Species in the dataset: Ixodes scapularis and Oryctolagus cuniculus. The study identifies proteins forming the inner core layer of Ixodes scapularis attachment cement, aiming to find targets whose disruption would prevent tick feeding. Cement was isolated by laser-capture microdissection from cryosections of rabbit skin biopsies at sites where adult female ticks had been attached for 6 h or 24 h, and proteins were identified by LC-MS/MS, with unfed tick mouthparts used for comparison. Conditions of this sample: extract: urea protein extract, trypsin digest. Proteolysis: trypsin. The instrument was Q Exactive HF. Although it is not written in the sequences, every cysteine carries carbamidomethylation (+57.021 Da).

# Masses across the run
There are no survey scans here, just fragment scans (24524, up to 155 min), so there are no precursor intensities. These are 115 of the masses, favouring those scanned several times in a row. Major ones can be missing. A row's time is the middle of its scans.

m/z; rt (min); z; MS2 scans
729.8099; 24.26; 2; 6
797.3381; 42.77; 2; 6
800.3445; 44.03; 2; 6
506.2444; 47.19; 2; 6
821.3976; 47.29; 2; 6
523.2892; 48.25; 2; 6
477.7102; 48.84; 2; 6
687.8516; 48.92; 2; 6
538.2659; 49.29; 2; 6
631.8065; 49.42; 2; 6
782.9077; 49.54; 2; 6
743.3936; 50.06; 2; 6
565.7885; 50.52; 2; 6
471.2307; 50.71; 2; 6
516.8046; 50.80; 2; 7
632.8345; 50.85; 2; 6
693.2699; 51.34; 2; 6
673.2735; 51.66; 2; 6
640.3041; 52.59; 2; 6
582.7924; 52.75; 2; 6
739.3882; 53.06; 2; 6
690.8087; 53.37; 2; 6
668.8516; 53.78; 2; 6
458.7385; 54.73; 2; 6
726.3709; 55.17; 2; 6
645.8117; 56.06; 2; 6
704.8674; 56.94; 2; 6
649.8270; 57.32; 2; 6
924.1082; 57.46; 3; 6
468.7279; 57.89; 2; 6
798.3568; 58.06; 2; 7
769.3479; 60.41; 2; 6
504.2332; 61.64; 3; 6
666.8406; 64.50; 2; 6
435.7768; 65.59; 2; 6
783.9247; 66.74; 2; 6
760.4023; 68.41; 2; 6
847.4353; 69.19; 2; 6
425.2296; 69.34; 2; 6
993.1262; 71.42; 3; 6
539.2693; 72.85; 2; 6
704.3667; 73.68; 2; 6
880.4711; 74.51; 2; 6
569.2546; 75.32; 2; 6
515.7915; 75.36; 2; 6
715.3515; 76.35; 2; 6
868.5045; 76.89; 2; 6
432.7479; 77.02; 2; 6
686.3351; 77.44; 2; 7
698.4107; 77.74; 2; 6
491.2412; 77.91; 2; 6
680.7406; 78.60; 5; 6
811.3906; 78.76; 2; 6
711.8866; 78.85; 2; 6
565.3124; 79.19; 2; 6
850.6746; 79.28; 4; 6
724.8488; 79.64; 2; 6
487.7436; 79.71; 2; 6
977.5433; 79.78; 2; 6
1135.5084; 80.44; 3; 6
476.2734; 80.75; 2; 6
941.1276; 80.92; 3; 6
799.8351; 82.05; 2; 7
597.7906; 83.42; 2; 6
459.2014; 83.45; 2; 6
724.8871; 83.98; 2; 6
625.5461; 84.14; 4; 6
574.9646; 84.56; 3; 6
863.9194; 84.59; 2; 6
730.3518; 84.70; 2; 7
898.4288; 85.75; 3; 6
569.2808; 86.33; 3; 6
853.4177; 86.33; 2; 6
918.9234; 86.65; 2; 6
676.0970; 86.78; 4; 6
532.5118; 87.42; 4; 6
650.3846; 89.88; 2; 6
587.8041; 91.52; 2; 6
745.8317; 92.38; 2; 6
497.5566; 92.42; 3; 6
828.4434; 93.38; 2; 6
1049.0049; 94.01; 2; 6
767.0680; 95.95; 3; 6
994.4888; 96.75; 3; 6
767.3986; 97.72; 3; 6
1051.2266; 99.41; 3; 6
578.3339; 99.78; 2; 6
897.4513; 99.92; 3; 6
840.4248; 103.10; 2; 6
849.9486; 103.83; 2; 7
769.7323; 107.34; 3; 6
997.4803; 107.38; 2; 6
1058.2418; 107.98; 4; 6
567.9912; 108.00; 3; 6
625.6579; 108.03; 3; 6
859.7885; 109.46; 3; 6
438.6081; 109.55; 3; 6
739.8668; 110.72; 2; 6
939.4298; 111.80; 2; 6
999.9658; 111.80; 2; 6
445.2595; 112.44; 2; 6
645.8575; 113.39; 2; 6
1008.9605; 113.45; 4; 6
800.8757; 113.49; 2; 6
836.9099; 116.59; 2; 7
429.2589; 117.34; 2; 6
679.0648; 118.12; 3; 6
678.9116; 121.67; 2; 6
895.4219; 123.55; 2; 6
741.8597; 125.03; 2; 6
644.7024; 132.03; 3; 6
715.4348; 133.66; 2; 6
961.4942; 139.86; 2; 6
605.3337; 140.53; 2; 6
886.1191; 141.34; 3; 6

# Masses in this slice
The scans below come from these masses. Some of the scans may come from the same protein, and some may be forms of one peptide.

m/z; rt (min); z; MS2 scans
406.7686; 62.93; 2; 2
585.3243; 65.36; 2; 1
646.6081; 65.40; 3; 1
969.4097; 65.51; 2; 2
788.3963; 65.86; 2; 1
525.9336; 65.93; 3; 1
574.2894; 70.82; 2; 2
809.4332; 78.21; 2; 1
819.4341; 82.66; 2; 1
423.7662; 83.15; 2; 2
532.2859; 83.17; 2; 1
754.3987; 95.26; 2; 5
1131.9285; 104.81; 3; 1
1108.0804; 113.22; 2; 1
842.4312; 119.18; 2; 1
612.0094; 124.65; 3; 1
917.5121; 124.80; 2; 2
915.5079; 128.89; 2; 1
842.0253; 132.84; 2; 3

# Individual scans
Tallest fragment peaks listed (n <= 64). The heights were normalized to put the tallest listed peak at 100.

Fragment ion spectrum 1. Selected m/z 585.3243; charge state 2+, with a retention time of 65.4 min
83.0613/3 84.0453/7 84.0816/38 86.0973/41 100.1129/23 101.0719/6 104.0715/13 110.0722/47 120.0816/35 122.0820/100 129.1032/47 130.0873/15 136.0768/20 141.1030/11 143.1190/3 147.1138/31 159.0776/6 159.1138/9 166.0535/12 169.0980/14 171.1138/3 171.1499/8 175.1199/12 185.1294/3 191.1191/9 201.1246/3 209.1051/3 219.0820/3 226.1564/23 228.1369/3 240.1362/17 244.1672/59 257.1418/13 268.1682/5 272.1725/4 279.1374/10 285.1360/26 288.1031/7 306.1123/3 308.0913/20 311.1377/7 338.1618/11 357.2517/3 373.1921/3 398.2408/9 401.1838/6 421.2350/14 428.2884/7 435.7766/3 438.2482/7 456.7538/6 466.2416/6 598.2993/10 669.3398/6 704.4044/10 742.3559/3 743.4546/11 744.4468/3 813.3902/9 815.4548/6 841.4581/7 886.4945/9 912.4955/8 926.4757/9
Peak annotations:
244.1672 y2
110.0722 imm H
129.1032 y1-H2O
86.0973 imm L/I
84.0816 imm K-NH3
120.0816 imm F
147.1138 y1
226.1564 y2-H2O
240.1362 b3-H2O
130.0873 y1-NH3
421.2350 y7++
704.4044 y6
926.4757 b9
813.3902 b8
912.4955 y8
428.2884 y4
84.0453 imm E-H2O
841.4581 y7
438.2482 a5
159.0776 b2
466.2416 b5
456.7538 y8++
742.3559 b7
357.2517 y3
Best hit: ASVAHFEALPK (99%)
From: Putative cytochrome b-c1 complex subunit 2 mitochondrial-like protein (A0A4D5S0W0)

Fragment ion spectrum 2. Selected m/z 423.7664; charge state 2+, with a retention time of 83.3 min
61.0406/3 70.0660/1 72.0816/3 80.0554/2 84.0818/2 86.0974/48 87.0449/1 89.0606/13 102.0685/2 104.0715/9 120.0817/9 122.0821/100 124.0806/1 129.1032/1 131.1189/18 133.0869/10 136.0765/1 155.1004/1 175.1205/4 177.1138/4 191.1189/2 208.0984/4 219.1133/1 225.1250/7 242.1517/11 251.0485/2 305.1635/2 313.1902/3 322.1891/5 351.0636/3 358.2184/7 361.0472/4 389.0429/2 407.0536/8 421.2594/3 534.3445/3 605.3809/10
Peak annotations:
86.0974 imm L/I
242.1517 b2
605.3809 y5
120.0817 imm F
225.1250 b2-NH3
322.1891 y2
175.1205 y1
534.3445 y4
421.2594 y3
313.1902 b3
72.0816 imm V
305.1635 y2-NH3
Best hit: LQALVFR (99%)
From: Putative extracellular matrix protein slit (A0A4D5S0L0)

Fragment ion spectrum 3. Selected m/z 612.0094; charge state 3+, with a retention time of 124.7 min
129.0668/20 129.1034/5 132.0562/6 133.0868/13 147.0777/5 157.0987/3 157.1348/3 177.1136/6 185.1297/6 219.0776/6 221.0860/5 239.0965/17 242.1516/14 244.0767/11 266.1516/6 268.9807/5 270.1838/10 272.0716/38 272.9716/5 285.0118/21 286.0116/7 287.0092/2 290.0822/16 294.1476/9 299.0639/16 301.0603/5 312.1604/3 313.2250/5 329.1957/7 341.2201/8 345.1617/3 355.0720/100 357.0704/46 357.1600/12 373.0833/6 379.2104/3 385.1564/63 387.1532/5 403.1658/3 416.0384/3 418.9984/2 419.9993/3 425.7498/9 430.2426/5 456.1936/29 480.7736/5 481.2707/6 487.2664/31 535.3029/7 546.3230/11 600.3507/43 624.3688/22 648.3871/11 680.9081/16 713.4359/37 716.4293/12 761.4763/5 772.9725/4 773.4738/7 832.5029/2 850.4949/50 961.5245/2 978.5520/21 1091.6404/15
Peak annotations:
385.1564 b3-H2O
850.4949 y8
600.3507 y6
272.0716 b2-H2O
713.4359 y7
487.2664 y5
456.1936 b4-H2O
624.3688 y12++
978.5520 y9
290.0822 b2
680.9081 y13++
1091.6404 y10
242.1516 int LQ
716.4293 y14++
546.3230 y10++
270.1838 int LGV
425.7498 y8++
341.2201 int VLQ
773.4738 y15++ iso1
329.1957 y3
481.2707 y9-NH3++
185.1297 int LA
480.7736 y9-H2O++
129.1034 int GV-CO
430.2426 y4
772.9725 y15++
157.0987 int GV
379.2104 int LQH
345.1617 int CLA
403.1658 b3
157.1348 int LA-CO
961.5245 y9-NH3
Best hit: ECLALGVLQHILGTGPR (99%)
From: Putative cytochrome b-c1 complex subunit 2 mitochondrial-like protein (A0A4D5S0W0)

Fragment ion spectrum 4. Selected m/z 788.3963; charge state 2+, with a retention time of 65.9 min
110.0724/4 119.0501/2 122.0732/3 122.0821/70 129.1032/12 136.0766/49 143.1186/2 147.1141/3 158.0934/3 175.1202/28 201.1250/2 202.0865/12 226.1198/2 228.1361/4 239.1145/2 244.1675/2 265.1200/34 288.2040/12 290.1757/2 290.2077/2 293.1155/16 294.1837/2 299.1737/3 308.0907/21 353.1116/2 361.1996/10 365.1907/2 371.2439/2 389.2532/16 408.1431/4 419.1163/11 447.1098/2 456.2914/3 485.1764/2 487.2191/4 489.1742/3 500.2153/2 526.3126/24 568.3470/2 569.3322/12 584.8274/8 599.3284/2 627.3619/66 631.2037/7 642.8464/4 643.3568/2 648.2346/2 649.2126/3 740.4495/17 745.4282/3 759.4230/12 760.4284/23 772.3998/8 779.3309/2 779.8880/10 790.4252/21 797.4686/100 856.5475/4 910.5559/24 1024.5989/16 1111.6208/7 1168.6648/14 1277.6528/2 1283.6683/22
Peak annotations:
797.4686 y7
627.3619 y5
136.0766 imm Y
265.1200 a2
175.1202 y1
910.5559 y8
526.3126 y4
1283.6683 y12
740.4495 y6
293.1155 b2
389.2532 y3
1024.5989 y9
1168.6648 y11
288.2040 y2
779.8880 parent-NH3++
584.8274 y11++
1111.6208 y10
110.0724 imm H
408.1431 b3
228.1361 int NL
649.2126 b6-NH3
158.0934 y1-NH3
779.3309 b7
648.2346 b6-H2O
371.2439 y3-H2O
239.1145 int TH
Best hit: YEDGSNLGITHTLR (99%)
From: Putative cytochrome b-c1 complex subunit 2 mitochondrial-like protein (A0A4D5S0W0)

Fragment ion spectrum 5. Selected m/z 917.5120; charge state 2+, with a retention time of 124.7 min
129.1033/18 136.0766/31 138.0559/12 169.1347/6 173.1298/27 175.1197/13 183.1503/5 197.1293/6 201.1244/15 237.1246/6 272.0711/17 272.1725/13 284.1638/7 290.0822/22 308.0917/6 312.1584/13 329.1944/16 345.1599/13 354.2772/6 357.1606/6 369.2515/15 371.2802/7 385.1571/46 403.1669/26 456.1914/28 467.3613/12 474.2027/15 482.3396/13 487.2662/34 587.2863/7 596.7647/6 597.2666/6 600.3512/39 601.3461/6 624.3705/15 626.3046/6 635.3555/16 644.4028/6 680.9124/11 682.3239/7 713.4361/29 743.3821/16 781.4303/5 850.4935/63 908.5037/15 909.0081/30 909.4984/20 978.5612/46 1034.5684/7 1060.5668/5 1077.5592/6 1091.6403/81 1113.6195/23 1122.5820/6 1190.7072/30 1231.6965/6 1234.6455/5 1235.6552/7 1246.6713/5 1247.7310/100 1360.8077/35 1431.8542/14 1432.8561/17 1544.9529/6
Same neutral mass as scan 3, in a different charge state and at about the same time. Shared peaks include scan 3's y5, y6, y7, y8, y9, y10, y12++ and y13++.
Peak annotations:
1247.7310 y12
1091.6403 y10
850.4935 y8
978.5612 y9
385.1571 b3-H2O
600.3512 y6
1360.8077 y13
487.2662 y5
909.0081 parent-NH3++
1190.7072 y11
713.4361 y7
456.1914 b4-H2O
403.1669 b3
290.0822 b2
272.0711 b2-H2O
1432.8561 y14 iso1
743.3821 b7
329.1944 y3
908.5037 parent-H2O++
474.2027 b4
624.3705 y12++
1431.8542 y14
175.1197 y1
345.1599 int CLA
272.1725 y2
680.9124 y13++
587.2863 b5
1544.9529 y15
626.3046 b6-H2O
Best hit: ECLALGVLQHILGTGPR (99%)
From: Putative cytochrome b-c1 complex subunit 2 mitochondrial-like protein (A0A4D5S0W0)

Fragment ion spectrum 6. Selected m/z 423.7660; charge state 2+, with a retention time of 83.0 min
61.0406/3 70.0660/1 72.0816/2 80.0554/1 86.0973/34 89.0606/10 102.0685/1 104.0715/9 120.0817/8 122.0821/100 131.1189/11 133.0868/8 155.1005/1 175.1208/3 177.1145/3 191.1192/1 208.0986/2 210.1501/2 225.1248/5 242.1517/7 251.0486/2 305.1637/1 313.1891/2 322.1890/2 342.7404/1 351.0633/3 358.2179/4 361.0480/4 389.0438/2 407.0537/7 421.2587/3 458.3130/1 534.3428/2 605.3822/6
Same precursor as scan 2 and at about the same time. Shared peaks include scan 2's b2, b3, y1, y2, y3, y4 and y5.
Peak annotations:
86.0973 imm L/I
120.0817 imm F
242.1517 b2
605.3822 y5
225.1248 b2-NH3
175.1208 y1
421.2587 y3
534.3428 y4
322.1890 y2
313.1891 b3
72.0816 imm V
305.1637 y2-NH3
Best hit: LQALVFR (99%)
From: Putative extracellular matrix protein slit (A0A4D5S0L0)

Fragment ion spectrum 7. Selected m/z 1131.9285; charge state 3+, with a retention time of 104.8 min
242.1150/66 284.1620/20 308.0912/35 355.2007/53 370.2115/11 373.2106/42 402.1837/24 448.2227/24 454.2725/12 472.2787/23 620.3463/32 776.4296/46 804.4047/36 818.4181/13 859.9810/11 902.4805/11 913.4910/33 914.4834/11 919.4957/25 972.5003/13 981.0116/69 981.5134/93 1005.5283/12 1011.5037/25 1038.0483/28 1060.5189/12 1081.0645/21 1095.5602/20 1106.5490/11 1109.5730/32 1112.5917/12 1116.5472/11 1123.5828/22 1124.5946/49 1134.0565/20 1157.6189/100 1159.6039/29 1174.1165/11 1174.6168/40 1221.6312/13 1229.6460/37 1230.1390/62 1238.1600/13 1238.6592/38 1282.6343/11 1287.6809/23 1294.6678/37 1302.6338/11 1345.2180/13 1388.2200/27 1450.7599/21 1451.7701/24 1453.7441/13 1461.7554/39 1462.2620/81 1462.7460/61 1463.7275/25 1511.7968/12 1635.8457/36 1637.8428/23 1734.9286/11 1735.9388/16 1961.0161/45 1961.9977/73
Peak annotations:
1157.6189 y10
981.5134 y18++ iso1
1462.2620 y27++ iso1
981.0116 y18++
242.1150 b3-H2O
1230.1390 y23-NH3++ iso1
355.2007 b4-H2O
1124.5946 y21++
776.4296 y7
1961.0161 y18
373.2106 b4
1461.7554 y27++
1229.6460 y23-NH3++
1294.6678 y11
1635.8457 y15
913.4910 y8
620.3463 y5
1388.2200 y26++
919.4957 b9
448.2227 int VFSN
1451.7701 y13 iso1
1287.6809 y24++
472.2787 b5
1081.0645 y20++
1450.7599 y13
1735.9388 y16 iso1
1238.1600 y23++
818.4181 y15++
972.5003 y18-NH3++
454.2725 b5-H2O
1734.9286 y16
1174.1165 y22++
Best hit: ASTLVFSNVQVSSLPEVGQGVHPFHGVSSWLK (99%)
From: Putative extracellular matrix protein slit (A0A4D5S0L0)

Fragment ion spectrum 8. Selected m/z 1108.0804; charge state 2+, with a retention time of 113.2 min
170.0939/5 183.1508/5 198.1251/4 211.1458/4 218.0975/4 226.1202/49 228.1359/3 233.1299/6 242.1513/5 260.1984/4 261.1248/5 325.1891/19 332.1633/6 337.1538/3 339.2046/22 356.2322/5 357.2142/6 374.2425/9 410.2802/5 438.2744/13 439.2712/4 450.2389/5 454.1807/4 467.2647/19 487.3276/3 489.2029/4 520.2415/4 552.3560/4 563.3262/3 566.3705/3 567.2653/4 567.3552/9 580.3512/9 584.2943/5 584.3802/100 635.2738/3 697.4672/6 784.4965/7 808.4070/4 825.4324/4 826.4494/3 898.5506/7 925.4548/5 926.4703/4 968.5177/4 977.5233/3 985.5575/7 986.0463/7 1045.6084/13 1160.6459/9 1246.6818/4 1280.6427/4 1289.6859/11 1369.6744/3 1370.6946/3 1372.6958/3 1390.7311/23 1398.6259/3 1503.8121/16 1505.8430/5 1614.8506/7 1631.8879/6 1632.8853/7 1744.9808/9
Peak annotations:
584.3802 y5
226.1202 int PQ
1390.7311 y12
339.2046 int PQL
467.2647 int PQLQ
325.1891 int PLN
1503.8121 y13
1045.6084 y9
438.2744 int LPLN
1289.6859 y11
1160.6459 y10
374.2425 y3
567.3552 y5-NH3
580.3512 int PQLQL
1744.9808 y15
1632.8853 y14 iso1
1614.8506 y14-NH3
985.5575 y17++
784.4965 y7
898.5506 y8
1631.8879 y14
357.2142 y3-NH3
697.4672 y6
183.1508 int LP-CO
584.2943 b5
242.1513 int QL
356.2322 y3-H2O
454.1807 b4-NH3
198.1251 int PQ-CO
926.4703 b8
567.2653 b5-NH3
808.4070 b7-NH3
260.1984 y2
211.1458 int LP
218.0975 a2
825.4324 b7
228.1359 int LN
487.3276 y4
Best hit: NMPQLQLTEDFNSLPLNLK (99%)
From: a variant or close relative of Putative extracellular matrix protein slit (A0A4D5S0L0)

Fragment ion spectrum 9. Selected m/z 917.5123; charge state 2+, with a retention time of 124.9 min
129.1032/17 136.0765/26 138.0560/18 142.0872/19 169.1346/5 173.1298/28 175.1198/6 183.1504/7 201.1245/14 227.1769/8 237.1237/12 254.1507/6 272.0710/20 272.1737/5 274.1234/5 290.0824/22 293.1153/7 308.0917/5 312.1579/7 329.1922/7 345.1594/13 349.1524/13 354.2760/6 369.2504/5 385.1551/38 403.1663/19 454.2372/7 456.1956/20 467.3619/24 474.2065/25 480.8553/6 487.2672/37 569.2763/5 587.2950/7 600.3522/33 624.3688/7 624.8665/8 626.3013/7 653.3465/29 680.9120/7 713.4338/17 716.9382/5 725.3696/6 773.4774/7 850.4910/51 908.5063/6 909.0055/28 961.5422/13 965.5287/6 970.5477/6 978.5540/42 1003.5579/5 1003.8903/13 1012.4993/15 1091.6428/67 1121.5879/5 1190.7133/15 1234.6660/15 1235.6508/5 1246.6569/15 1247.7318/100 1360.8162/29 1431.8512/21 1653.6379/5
Same precursor as scan 5 and at about the same time. Shared peaks include scan 5's y9, y10, y11, y12, y12++, y13, y13++ and y14.
Peak annotations:
1247.7318 y12
1091.6428 y10
850.4910 y8
978.5540 y9
385.1551 b3-H2O
487.2672 y5
600.3522 y6
1360.8162 y13
909.0055 parent-NH3++
474.2065 b4
290.0824 b2
1431.8512 y14
272.0710 b2-H2O
456.1956 b4-H2O
403.1663 b3
713.4338 y7
1190.7133 y11
1234.6660 b11
345.1594 int CLA
961.5422 y9-NH3
227.1769 int IL
624.8665 y12++ iso1
680.9120 y13++
624.3688 y12++
626.3013 b6-H2O
329.1922 y3
587.2950 b5
908.5063 parent-H2O++
175.1198 y1
725.3696 b7-H2O
274.1234 int CL
272.1737 y2
1121.5879 b10
569.2763 b5-H2O
Best hit: ECLALGVLQHILGTGPR (99%)
From: Putative cytochrome b-c1 complex subunit 2 mitochondrial-like protein (A0A4D5S0W0)

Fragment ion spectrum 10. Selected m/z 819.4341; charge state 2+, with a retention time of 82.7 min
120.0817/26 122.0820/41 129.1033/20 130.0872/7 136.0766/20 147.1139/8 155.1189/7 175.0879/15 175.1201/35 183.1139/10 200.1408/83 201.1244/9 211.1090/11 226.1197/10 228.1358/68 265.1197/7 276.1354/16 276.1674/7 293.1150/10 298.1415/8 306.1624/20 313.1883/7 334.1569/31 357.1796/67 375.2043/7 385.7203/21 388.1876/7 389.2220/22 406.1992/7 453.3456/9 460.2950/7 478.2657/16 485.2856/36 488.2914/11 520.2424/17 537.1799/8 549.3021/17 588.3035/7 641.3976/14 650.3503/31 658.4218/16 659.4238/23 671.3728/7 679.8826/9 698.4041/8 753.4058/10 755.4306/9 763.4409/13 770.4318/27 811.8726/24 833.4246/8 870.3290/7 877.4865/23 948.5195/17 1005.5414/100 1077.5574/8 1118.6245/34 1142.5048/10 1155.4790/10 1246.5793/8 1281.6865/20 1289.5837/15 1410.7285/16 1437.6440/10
Peak annotations:
1005.5414 y10
200.1408 a2
228.1358 b2
357.1796 b3
175.1201 y1
1118.6245 y11
650.3503 y6
877.4865 y8
136.0766 imm Y
1281.6865 y12
520.2424 b4
549.3021 y5
948.5195 y9
478.2657 y4
1410.7285 y13
763.4409 y7
211.1090 b2-NH3
293.1150 int EY
753.4058 y14-H2O++
406.1992 int IEY
265.1197 int EY-CO
388.1876 int IEY-H2O
276.1674 y2
Best hit: NIEYLGANLTATTTR (99%)
From: Putative cytochrome b-c1 complex subunit 2 mitochondrial-like protein (A0A4D5S0W0)

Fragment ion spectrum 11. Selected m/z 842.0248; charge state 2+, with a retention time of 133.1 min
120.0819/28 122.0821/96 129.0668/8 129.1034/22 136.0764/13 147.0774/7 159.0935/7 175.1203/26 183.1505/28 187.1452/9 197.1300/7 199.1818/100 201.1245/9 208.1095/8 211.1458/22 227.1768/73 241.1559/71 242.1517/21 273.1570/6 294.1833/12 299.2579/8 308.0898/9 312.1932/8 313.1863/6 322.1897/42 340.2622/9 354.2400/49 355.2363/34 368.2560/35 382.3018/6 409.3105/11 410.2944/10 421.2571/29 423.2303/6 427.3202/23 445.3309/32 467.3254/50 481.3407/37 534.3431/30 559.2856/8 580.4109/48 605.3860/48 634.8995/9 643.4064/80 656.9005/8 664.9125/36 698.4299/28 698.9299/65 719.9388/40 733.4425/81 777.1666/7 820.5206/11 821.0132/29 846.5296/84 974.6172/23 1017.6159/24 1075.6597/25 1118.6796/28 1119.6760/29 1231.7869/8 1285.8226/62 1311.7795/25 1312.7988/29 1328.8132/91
Compared with scan 2, this peptide measures about 836.52 Da heavier. Shared peaks include that scan's y1, y2, y3, y4 and y5.
Peak annotations:
199.1818 a2
1328.8132 y11
846.5296 y7
733.4425 y6
227.1768 b2
605.3860 y5
322.1897 y2
719.9388 y12-H2O++
664.9125 y11++
355.2363 b3
534.3431 y4
421.2571 y3
1119.6760 y9 iso1
120.0819 imm F
1118.6796 y9
183.1505 int PL-CO
175.1203 y1
1311.7795 y11-NH3
1017.6159 y8
211.1458 int PL
242.1517 int LQ
294.1833 int PLT-H2O
312.1932 int PLT
273.1570 int TK(+43.01)
Best hit: LLQPLTK(+43.01)LQALVFR (90%)
From: Putative extracellular matrix protein slit (A0A4D5S0L0)

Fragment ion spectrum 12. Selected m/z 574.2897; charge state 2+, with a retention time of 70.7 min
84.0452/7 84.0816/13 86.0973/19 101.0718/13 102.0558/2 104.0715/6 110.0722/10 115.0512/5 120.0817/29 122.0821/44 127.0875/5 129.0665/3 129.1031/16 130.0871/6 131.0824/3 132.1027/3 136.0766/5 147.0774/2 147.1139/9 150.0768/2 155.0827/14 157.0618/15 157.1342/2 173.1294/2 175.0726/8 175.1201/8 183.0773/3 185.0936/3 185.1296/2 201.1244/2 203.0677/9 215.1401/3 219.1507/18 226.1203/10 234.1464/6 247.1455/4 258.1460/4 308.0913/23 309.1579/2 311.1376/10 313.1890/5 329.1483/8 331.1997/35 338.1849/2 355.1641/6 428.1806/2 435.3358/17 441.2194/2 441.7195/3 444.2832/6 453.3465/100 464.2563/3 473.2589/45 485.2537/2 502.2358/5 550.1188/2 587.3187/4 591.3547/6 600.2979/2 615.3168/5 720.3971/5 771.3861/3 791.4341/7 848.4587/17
Peak annotations:
473.2589 y9++
331.1997 y3
120.0817 imm F
86.0973 imm L/I
848.4587 y8
129.1031 y1-H2O
84.0816 imm K-NH3
226.1203 int PGA
147.1139 y1
203.0677 b2
175.0726 a2
791.4341 y7
84.0452 imm E-H2O
355.1641 int PGAE
130.0871 y1-NH3
234.1464 y2
591.3547 y5
444.2832 y4
615.3168 int PGAEFL
720.3971 y6
313.1890 y3-H2O
502.2358 int PGAEF
464.2563 y9-H2O++
428.1806 b5
102.0558 imm E
Best hit: SDPGAEFLPSK (99%)
From: Putative cytochrome b-c1 complex subunit 2 mitochondrial-like protein (A0A4D5S0W0)

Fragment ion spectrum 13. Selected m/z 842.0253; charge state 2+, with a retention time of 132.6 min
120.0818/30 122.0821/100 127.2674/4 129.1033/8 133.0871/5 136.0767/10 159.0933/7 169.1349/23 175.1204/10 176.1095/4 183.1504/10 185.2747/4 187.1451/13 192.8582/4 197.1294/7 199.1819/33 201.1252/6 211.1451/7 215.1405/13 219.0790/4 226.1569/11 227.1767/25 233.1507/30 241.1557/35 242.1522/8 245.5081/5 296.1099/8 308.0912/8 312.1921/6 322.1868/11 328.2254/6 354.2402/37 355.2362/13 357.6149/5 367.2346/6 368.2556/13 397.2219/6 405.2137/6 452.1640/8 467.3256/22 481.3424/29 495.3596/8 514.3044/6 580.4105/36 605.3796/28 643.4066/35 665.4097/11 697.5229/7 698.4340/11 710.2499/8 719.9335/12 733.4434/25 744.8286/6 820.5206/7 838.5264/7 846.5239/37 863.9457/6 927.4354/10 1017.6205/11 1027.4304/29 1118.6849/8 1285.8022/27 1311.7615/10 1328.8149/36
Same precursor as scan 11. Shared peaks include that scan's y1, y2, y5, y6, y7, y8, y9 and y11.
Peak annotations:
846.5239 y7
1328.8149 y11
199.1819 a2
120.0818 imm F
605.3796 y5
733.4434 y6
227.1767 b2
355.2362 b3
719.9335 y12-H2O++
322.1868 y2
1017.6205 y8
175.1204 y1
1118.6849 y9
514.3044 int TK(+43.01)LQ
312.1921 int PLT
Best hit: LLQPLTK(+43.01)LQALVFR (90%)
From: Putative extracellular matrix protein slit (A0A4D5S0L0)

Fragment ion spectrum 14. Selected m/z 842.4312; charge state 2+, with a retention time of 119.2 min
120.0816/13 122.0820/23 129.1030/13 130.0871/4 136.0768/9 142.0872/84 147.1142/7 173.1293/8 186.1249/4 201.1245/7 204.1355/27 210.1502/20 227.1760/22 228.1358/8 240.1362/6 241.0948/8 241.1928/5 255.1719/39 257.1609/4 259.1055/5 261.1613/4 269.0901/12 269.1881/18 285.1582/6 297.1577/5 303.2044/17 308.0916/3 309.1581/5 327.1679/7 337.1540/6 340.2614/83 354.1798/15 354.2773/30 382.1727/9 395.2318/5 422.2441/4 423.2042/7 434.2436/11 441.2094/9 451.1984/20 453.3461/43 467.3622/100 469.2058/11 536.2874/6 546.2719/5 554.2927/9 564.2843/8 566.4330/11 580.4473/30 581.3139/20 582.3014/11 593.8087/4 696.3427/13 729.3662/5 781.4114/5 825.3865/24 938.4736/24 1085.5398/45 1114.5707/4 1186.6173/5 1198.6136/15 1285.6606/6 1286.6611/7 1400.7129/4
Peak annotations:
1085.5398 y9
204.1355 y2
825.3865 y7
938.4736 y8
581.3139 y5
303.2044 y3
1198.6136 y10
120.0816 imm F
129.1030 y1-H2O
696.3427 y6
434.2436 y4
469.2058 b6-NH3
382.1727 b5-NH3
241.0948 int GNS-H2O
564.2843 y5-NH3
228.1358 b3
147.1142 y1
1286.6611 y11 iso1
285.1582 b4
1285.6606 y11
729.3662 b8-NH3
259.1055 int GNS
186.1249 y2-H2O
130.0871 y1-NH3
257.1609 a4
Best hit: GGLGNSLFIEDFMVGK (99%)
From: Putative cytochrome b-c1 complex subunit 2 mitochondrial-like protein (A0A4D5S0W0)

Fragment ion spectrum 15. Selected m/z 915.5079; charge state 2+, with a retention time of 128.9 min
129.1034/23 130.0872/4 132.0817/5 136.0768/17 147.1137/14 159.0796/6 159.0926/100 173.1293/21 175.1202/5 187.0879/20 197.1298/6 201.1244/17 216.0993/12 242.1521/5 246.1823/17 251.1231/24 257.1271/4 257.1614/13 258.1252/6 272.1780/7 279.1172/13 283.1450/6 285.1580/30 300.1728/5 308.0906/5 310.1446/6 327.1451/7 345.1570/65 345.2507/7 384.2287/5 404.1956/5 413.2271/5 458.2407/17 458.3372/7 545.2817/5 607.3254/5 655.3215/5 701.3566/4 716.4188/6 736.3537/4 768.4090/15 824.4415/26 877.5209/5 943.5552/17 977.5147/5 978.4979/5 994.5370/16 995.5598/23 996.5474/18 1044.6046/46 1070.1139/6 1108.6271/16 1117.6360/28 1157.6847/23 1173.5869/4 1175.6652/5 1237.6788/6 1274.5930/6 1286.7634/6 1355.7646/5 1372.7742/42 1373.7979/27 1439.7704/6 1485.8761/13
Peak annotations:
159.0926 imm W
345.1570 b3
1044.6046 y9
1372.7742 y12
129.1034 y1-H2O
1157.6847 y10
173.1293 int LS-CO
201.1244 int LS
458.2407 b4
246.1823 y2
943.5552 y8
768.4090 b7-H2O
147.1137 y1
1485.8761 y13
216.0993 int SQ
272.1780 int WL-CO
345.2507 y3
458.3372 y4
327.1451 b3-H2O
716.4188 y6
258.1252 int AW
159.0796 b2
300.1728 int WL
242.1521 int QL
1355.7646 y12-NH3
545.2817 b5
655.3215 b6-H2O
130.0872 y1-NH3
Best hit: SAWLSQLTNLEELVVK (99%)
From: Putative extracellular matrix protein slit (A0A4D5S0L0)

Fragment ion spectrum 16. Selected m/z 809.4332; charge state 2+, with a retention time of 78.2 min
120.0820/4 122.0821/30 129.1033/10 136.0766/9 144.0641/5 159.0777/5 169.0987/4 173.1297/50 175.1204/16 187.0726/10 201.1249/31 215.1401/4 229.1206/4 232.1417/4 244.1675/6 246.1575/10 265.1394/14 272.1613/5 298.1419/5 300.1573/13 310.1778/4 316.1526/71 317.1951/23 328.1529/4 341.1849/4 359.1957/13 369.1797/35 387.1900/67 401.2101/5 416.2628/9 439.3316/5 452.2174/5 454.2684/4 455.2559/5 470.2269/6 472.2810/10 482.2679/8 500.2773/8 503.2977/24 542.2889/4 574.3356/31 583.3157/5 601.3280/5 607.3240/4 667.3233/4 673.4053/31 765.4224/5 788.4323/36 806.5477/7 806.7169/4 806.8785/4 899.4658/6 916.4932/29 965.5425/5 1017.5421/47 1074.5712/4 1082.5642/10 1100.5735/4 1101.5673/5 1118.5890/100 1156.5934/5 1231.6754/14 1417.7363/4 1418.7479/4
Peak annotations:
1118.5890 y11
316.1526 b3
387.1900 b4
173.1297 a2
1017.5421 y10
788.4323 y8
369.1797 b4-H2O
574.3356 y6
673.4053 y7
201.1249 b2
916.4932 y9
503.2977 y5
317.1951 y3
175.1204 y1
1231.6754 y12
359.1957 a4
300.1573 int IDA
246.1575 y2
472.2810 a5
187.0726 int DA
416.2628 y4
482.2679 b5-H2O
500.2773 b5
899.4658 y9-NH3
298.1419 b3-H2O
159.0777 int AS
1101.5673 y11-NH3
583.3157 b6-H2O
601.3280 b6
215.1401 int IT
229.1206 int ID
1100.5735 y11-H2O
1418.7479 y14 iso1
1417.7363 y14
Best hit: SIDAITTQDVASVAAR (99%)
From: Putative cytochrome b-c1 complex subunit 2 mitochondrial-like protein (A0A4D5S0W0)

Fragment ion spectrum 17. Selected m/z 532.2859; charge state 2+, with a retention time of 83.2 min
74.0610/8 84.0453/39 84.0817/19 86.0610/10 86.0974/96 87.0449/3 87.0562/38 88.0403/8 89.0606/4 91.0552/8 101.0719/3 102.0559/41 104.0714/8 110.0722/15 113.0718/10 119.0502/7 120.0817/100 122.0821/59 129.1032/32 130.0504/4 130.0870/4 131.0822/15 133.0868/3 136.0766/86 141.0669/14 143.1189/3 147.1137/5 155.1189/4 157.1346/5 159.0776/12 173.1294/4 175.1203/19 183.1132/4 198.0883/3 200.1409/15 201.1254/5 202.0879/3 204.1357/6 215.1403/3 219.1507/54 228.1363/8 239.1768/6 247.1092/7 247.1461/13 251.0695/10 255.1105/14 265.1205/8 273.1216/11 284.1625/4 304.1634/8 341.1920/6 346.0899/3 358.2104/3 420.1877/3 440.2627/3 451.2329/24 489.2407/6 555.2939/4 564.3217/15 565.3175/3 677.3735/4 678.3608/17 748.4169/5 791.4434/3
Peak annotations:
120.0817 imm F
86.0974 imm L/I
102.0559 imm E
84.0453 imm E-H2O
87.0562 imm N
451.2329 y3
175.1203 y1
678.3608 y5
564.3217 y4
131.0822 a2
141.0669 b2-H2O
255.1105 b3-H2O
159.0776 b2
273.1216 b3
304.1634 y2
74.0610 imm T
791.4434 y6
Best hit: GTNLNIFER (99%)
From: a variant or close relative of Putative extracellular matrix protein slit (A0A4D5S0L0)

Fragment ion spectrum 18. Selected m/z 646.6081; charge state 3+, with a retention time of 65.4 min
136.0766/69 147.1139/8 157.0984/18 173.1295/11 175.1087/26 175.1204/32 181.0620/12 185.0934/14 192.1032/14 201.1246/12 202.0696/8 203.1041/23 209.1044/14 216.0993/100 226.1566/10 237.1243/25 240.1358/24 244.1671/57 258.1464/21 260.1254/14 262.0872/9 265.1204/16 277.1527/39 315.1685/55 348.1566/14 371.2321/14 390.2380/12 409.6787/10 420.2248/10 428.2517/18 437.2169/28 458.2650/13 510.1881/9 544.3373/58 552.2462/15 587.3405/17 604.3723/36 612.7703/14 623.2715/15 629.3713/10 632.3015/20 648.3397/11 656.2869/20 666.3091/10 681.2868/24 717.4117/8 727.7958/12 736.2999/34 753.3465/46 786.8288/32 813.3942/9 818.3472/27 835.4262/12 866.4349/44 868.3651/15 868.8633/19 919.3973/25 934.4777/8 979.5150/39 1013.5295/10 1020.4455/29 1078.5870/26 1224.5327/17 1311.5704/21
Peak annotations:
136.0766 imm Y
736.2999 y12++
786.8288 y13++
175.1204 y1
1020.4455 y8
437.2169 y3
818.3472 y6
175.1087 a2
919.3973 y7
681.2868 y5
203.1041 b2
1311.5704 y11
656.2869 y11++
868.8633 y14++ iso1
1224.5327 y10
868.3651 y14++
552.2462 y4
185.0934 b2-H2O
612.7703 y10++
348.1566 b3-H2O
727.7958 y12-NH3++
409.6787 y6++
Best hit: TTYTCSGFTTHEDFDR (99%)
From: Putative extracellular matrix protein slit (A0A4D5S0L0)
Probably co-isolated: SQVILSSGYDPK, 2+, precursor 647.34. Ions: y1 147.1139, b2 216.0993, y2 244.1671, b3 315.1685, b4 428.2517, y7 753.3465, y8 866.4349, y9 979.5150, y10 1078.5870

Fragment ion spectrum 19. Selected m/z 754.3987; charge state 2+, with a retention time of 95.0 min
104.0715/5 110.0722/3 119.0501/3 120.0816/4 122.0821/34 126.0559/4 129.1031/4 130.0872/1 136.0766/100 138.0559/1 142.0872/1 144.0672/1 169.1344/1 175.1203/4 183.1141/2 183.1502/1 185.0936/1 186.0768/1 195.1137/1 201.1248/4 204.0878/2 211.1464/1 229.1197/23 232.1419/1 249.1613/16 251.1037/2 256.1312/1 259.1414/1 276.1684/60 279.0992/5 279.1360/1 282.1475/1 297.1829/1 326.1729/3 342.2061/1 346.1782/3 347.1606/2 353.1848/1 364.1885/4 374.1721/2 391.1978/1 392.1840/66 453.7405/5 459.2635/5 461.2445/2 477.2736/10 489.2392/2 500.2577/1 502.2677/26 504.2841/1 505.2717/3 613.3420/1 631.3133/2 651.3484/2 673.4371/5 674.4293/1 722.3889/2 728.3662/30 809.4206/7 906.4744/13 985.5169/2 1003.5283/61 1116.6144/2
Peak annotations:
136.0766 imm Y
392.1840 b3
1003.5283 y9
276.1684 y2
502.2677 y9++
229.1197 b2
906.4744 y8
477.2736 a4
809.4206 y7
453.7405 y8++
279.0992 int DY
120.0816 imm F
364.1885 a3
201.1248 a2
175.1203 y1
505.2717 b4
374.1721 b3-H2O
722.3889 y6
251.1037 int DY-CO
985.5169 y9-H2O
631.3133 int PSAFID
651.3484 y5
1116.6144 y10
489.2392 int DYIP
183.1502 int IP-CO
391.1978 y3
504.2841 y4
500.2577 int PPSAF
185.0936 int PS
195.1137 int PP
259.1414 y2-NH3
282.1475 int PPS
211.1464 int IP
256.1312 int PSA
613.3420 int PPSAFI
353.1848 y6-NH3++
Best hit: IDYIPPSAFIDTR (99%)
From: a variant or close relative of Putative extracellular matrix protein slit (A0A4D5S0L0)

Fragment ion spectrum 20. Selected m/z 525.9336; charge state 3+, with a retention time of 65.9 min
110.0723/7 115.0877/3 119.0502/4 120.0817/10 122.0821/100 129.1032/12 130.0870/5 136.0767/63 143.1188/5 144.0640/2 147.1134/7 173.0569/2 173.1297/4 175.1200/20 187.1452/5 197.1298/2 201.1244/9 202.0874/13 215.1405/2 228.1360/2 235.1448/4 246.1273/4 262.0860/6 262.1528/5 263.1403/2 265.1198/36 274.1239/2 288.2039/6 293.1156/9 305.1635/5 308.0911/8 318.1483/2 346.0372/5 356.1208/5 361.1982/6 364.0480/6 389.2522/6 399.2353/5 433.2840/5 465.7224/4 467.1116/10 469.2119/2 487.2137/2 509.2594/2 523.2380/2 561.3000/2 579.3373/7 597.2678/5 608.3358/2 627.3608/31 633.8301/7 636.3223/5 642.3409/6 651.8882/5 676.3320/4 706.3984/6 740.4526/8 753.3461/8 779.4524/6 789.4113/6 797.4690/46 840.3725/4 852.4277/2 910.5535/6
Same neutral mass as scan 4, at another charge and at about the same time. The peaks in common include scan 4's b2, y1, y2, y3, y5, y6, y7 and y8.
Peak annotations:
136.0767 imm Y
797.4690 y7
265.1198 a2
627.3608 y5
175.1200 y1
293.1156 b2
740.4526 y6
110.0723 imm H
633.8301 y12-NH3++
389.2522 y3
910.5535 y8
288.2039 y2
642.3409 y12++
779.4524 y7-H2O
399.2353 y7++
187.1452 int IT-CO
228.1360 int NL
197.1298 int IT-H2O
173.0569 int DG
215.1405 int IT
Best hit: YEDGSNLGITHTLR (99%)
From: Putative cytochrome b-c1 complex subunit 2 mitochondrial-like protein (A0A4D5S0W0)

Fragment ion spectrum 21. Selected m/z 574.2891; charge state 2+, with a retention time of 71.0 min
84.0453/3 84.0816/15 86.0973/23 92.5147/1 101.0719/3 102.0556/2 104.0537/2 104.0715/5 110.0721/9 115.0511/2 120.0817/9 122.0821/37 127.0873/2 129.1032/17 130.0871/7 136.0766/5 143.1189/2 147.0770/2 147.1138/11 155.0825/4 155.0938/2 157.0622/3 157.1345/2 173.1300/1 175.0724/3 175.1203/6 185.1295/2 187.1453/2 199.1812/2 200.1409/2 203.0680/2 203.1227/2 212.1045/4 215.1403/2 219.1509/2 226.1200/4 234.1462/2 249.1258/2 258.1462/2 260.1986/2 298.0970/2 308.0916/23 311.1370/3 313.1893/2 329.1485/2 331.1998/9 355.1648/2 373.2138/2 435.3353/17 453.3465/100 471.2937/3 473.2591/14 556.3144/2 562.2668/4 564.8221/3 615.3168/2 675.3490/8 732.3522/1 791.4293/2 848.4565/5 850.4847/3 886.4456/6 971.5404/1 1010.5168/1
Same precursor as scan 12 and at about the same time. The peaks in common include that scan's b2, y1, y2, y3, y7, y8 and y9++.
Peak annotations:
86.0973 imm L/I
129.1032 y1-H2O
84.0816 imm K-NH3
473.2591 y9++
147.1138 y1
120.0817 imm F
331.1998 y3
130.0871 y1-NH3
848.4565 y8
226.1200 int PGA
84.0453 imm E-H2O
175.0724 a2
203.0680 b2
791.4293 y7
355.1648 int PGAE
234.1462 y2
615.3168 int PGAEFL
102.0556 imm E
313.1893 y3-H2O
Best hit: SDPGAEFLPSK (99%)
From: Putative cytochrome b-c1 complex subunit 2 mitochondrial-like protein (A0A4D5S0W0)

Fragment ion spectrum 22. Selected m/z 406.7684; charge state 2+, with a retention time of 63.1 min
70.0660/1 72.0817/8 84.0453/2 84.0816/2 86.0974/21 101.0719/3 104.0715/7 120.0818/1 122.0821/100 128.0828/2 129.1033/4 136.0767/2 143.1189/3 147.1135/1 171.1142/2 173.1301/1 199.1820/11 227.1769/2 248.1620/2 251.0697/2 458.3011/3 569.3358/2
Compared with scan 11, this peptide measures about 870.51 Da lighter. Shared peaks include that scan's b2. Shifted by that mass: scan 11's y9 to 248.1620 (y2 here), y11 to 458.3011 (y4 here).
Peak annotations:
86.0974 imm L/I
199.1820 a2
129.1033 y1-H2O
101.0719 imm Q
458.3011 y4
248.1620 y2
227.1769 b2
569.3358 y5-NH3
84.0816 imm K-NH3
84.0453 imm Q-NH3
70.0660 imm P
147.1135 y1
Best hit: LLQPLTK (98%)
From: Putative extracellular matrix protein slit (A0A4D5S0L0)

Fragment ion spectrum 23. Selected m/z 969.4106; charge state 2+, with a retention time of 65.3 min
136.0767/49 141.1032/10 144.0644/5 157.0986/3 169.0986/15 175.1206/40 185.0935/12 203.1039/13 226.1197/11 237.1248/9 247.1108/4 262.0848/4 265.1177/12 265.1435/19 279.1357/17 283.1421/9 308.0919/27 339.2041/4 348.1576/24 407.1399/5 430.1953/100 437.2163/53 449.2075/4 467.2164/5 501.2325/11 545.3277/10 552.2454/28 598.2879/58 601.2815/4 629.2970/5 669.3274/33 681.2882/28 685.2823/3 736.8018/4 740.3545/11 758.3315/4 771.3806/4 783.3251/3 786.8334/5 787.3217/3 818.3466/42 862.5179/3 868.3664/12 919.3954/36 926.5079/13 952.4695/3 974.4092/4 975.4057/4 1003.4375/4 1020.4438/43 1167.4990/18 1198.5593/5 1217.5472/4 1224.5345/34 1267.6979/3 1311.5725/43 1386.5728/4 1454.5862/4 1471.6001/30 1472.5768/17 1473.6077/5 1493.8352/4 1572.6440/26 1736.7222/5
The same neutral mass as scan 18, at another charge and at about the same time. Recurring here: scan 18's y5, y6, y7, y8, y10, y11, y13++ and y14++.
Peak annotations:
437.2163 y3
136.0767 imm Y
1311.5725 y11
1020.4438 y8
818.3466 y6
175.1206 y1
919.3954 y7
1224.5345 y10
1471.6001 y12
681.2882 y5
552.2454 y4
1572.6440 y13
348.1576 b3-H2O
203.1039 b2
265.1177 int TY
185.0935 b2-H2O
868.3664 y14++
237.1248 int TY-CO
467.2164 b4
786.8334 y13++
1454.5862 y12-NH3
449.2075 b4-H2O
247.1108 int TY-H2O
1386.5728 b12
262.0848 int TC
Best hit: TTYTCSGFTTHEDFDR (99%)
From: Putative extracellular matrix protein slit (A0A4D5S0L0)

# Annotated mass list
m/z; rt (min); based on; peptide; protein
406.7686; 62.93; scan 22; LLQPLTK; Putative extracellular matrix protein slit (A0A4D5S0L0)
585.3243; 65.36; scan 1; ASVAHFEALPK; Putative cytochrome b-c1 complex subunit 2 mitochondrial-like protein (A0A4D5S0W0)
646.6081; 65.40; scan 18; TTYTCSGFTTHEDFDR; Putative extracellular matrix protein slit (A0A4D5S0L0)
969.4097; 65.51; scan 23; TTYTCSGFTTHEDFDR; Putative extracellular matrix protein slit (A0A4D5S0L0)
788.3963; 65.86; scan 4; YEDGSNLGITHTLR; Putative cytochrome b-c1 complex subunit 2 mitochondrial-like protein (A0A4D5S0W0)
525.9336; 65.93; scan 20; YEDGSNLGITHTLR; Putative cytochrome b-c1 complex subunit 2 mitochondrial-like protein (A0A4D5S0W0)
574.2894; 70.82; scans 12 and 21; SDPGAEFLPSK; Putative cytochrome b-c1 complex subunit 2 mitochondrial-like protein (A0A4D5S0W0)
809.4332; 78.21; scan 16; SIDAITTQDVASVAAR; Putative cytochrome b-c1 complex subunit 2 mitochondrial-like protein (A0A4D5S0W0)
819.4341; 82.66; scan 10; NIEYLGANLTATTTR; Putative cytochrome b-c1 complex subunit 2 mitochondrial-like protein (A0A4D5S0W0)
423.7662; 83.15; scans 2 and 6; LQALVFR; Putative extracellular matrix protein slit (A0A4D5S0L0)
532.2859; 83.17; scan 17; GTNLNIFER; a variant or close relative of Putative extracellular matrix protein slit (A0A4D5S0L0)
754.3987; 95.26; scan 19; IDYIPPSAFIDTR; a variant or close relative of Putative extracellular matrix protein slit (A0A4D5S0L0)
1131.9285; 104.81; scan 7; ASTLVFSNVQVSSLPEVGQGVHPFHGVSSWLK; Putative extracellular matrix protein slit (A0A4D5S0L0)
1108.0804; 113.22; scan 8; NMPQLQLTEDFNSLPLNLK; a variant or close relative of Putative extracellular matrix protein slit (A0A4D5S0L0)
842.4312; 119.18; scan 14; GGLGNSLFIEDFMVGK; Putative cytochrome b-c1 complex subunit 2 mitochondrial-like protein (A0A4D5S0W0)
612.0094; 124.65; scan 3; ECLALGVLQHILGTGPR; Putative cytochrome b-c1 complex subunit 2 mitochondrial-like protein (A0A4D5S0W0)
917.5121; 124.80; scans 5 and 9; ECLALGVLQHILGTGPR; Putative cytochrome b-c1 complex subunit 2 mitochondrial-like protein (A0A4D5S0W0)
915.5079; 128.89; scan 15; SAWLSQLTNLEELVVK; Putative extracellular matrix protein slit (A0A4D5S0L0)
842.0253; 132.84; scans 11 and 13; LLQPLTK(+43.01)LQALVFR; Putative extracellular matrix protein slit (A0A4D5S0L0)

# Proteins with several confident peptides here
- Scans 1, 3, 4, 5, 9, 10, 12, 14, 16, 20 and 21: 7 peptides of Putative cytochrome b-c1 complex subunit 2 mitochondrial-like protein (A0A4D5S0W0). These scans cover residues 27-37, 73-86, 104-118, 186-201, 243-253, 284-300 and 416-431 of its 455 residues.
- Scans 2, 6, 7, 8, 11, 13, 15, 17, 18, 19, 22 and 23: 9 peptides of Putative extracellular matrix protein slit (A0A4D5S0L0) or of its close relatives.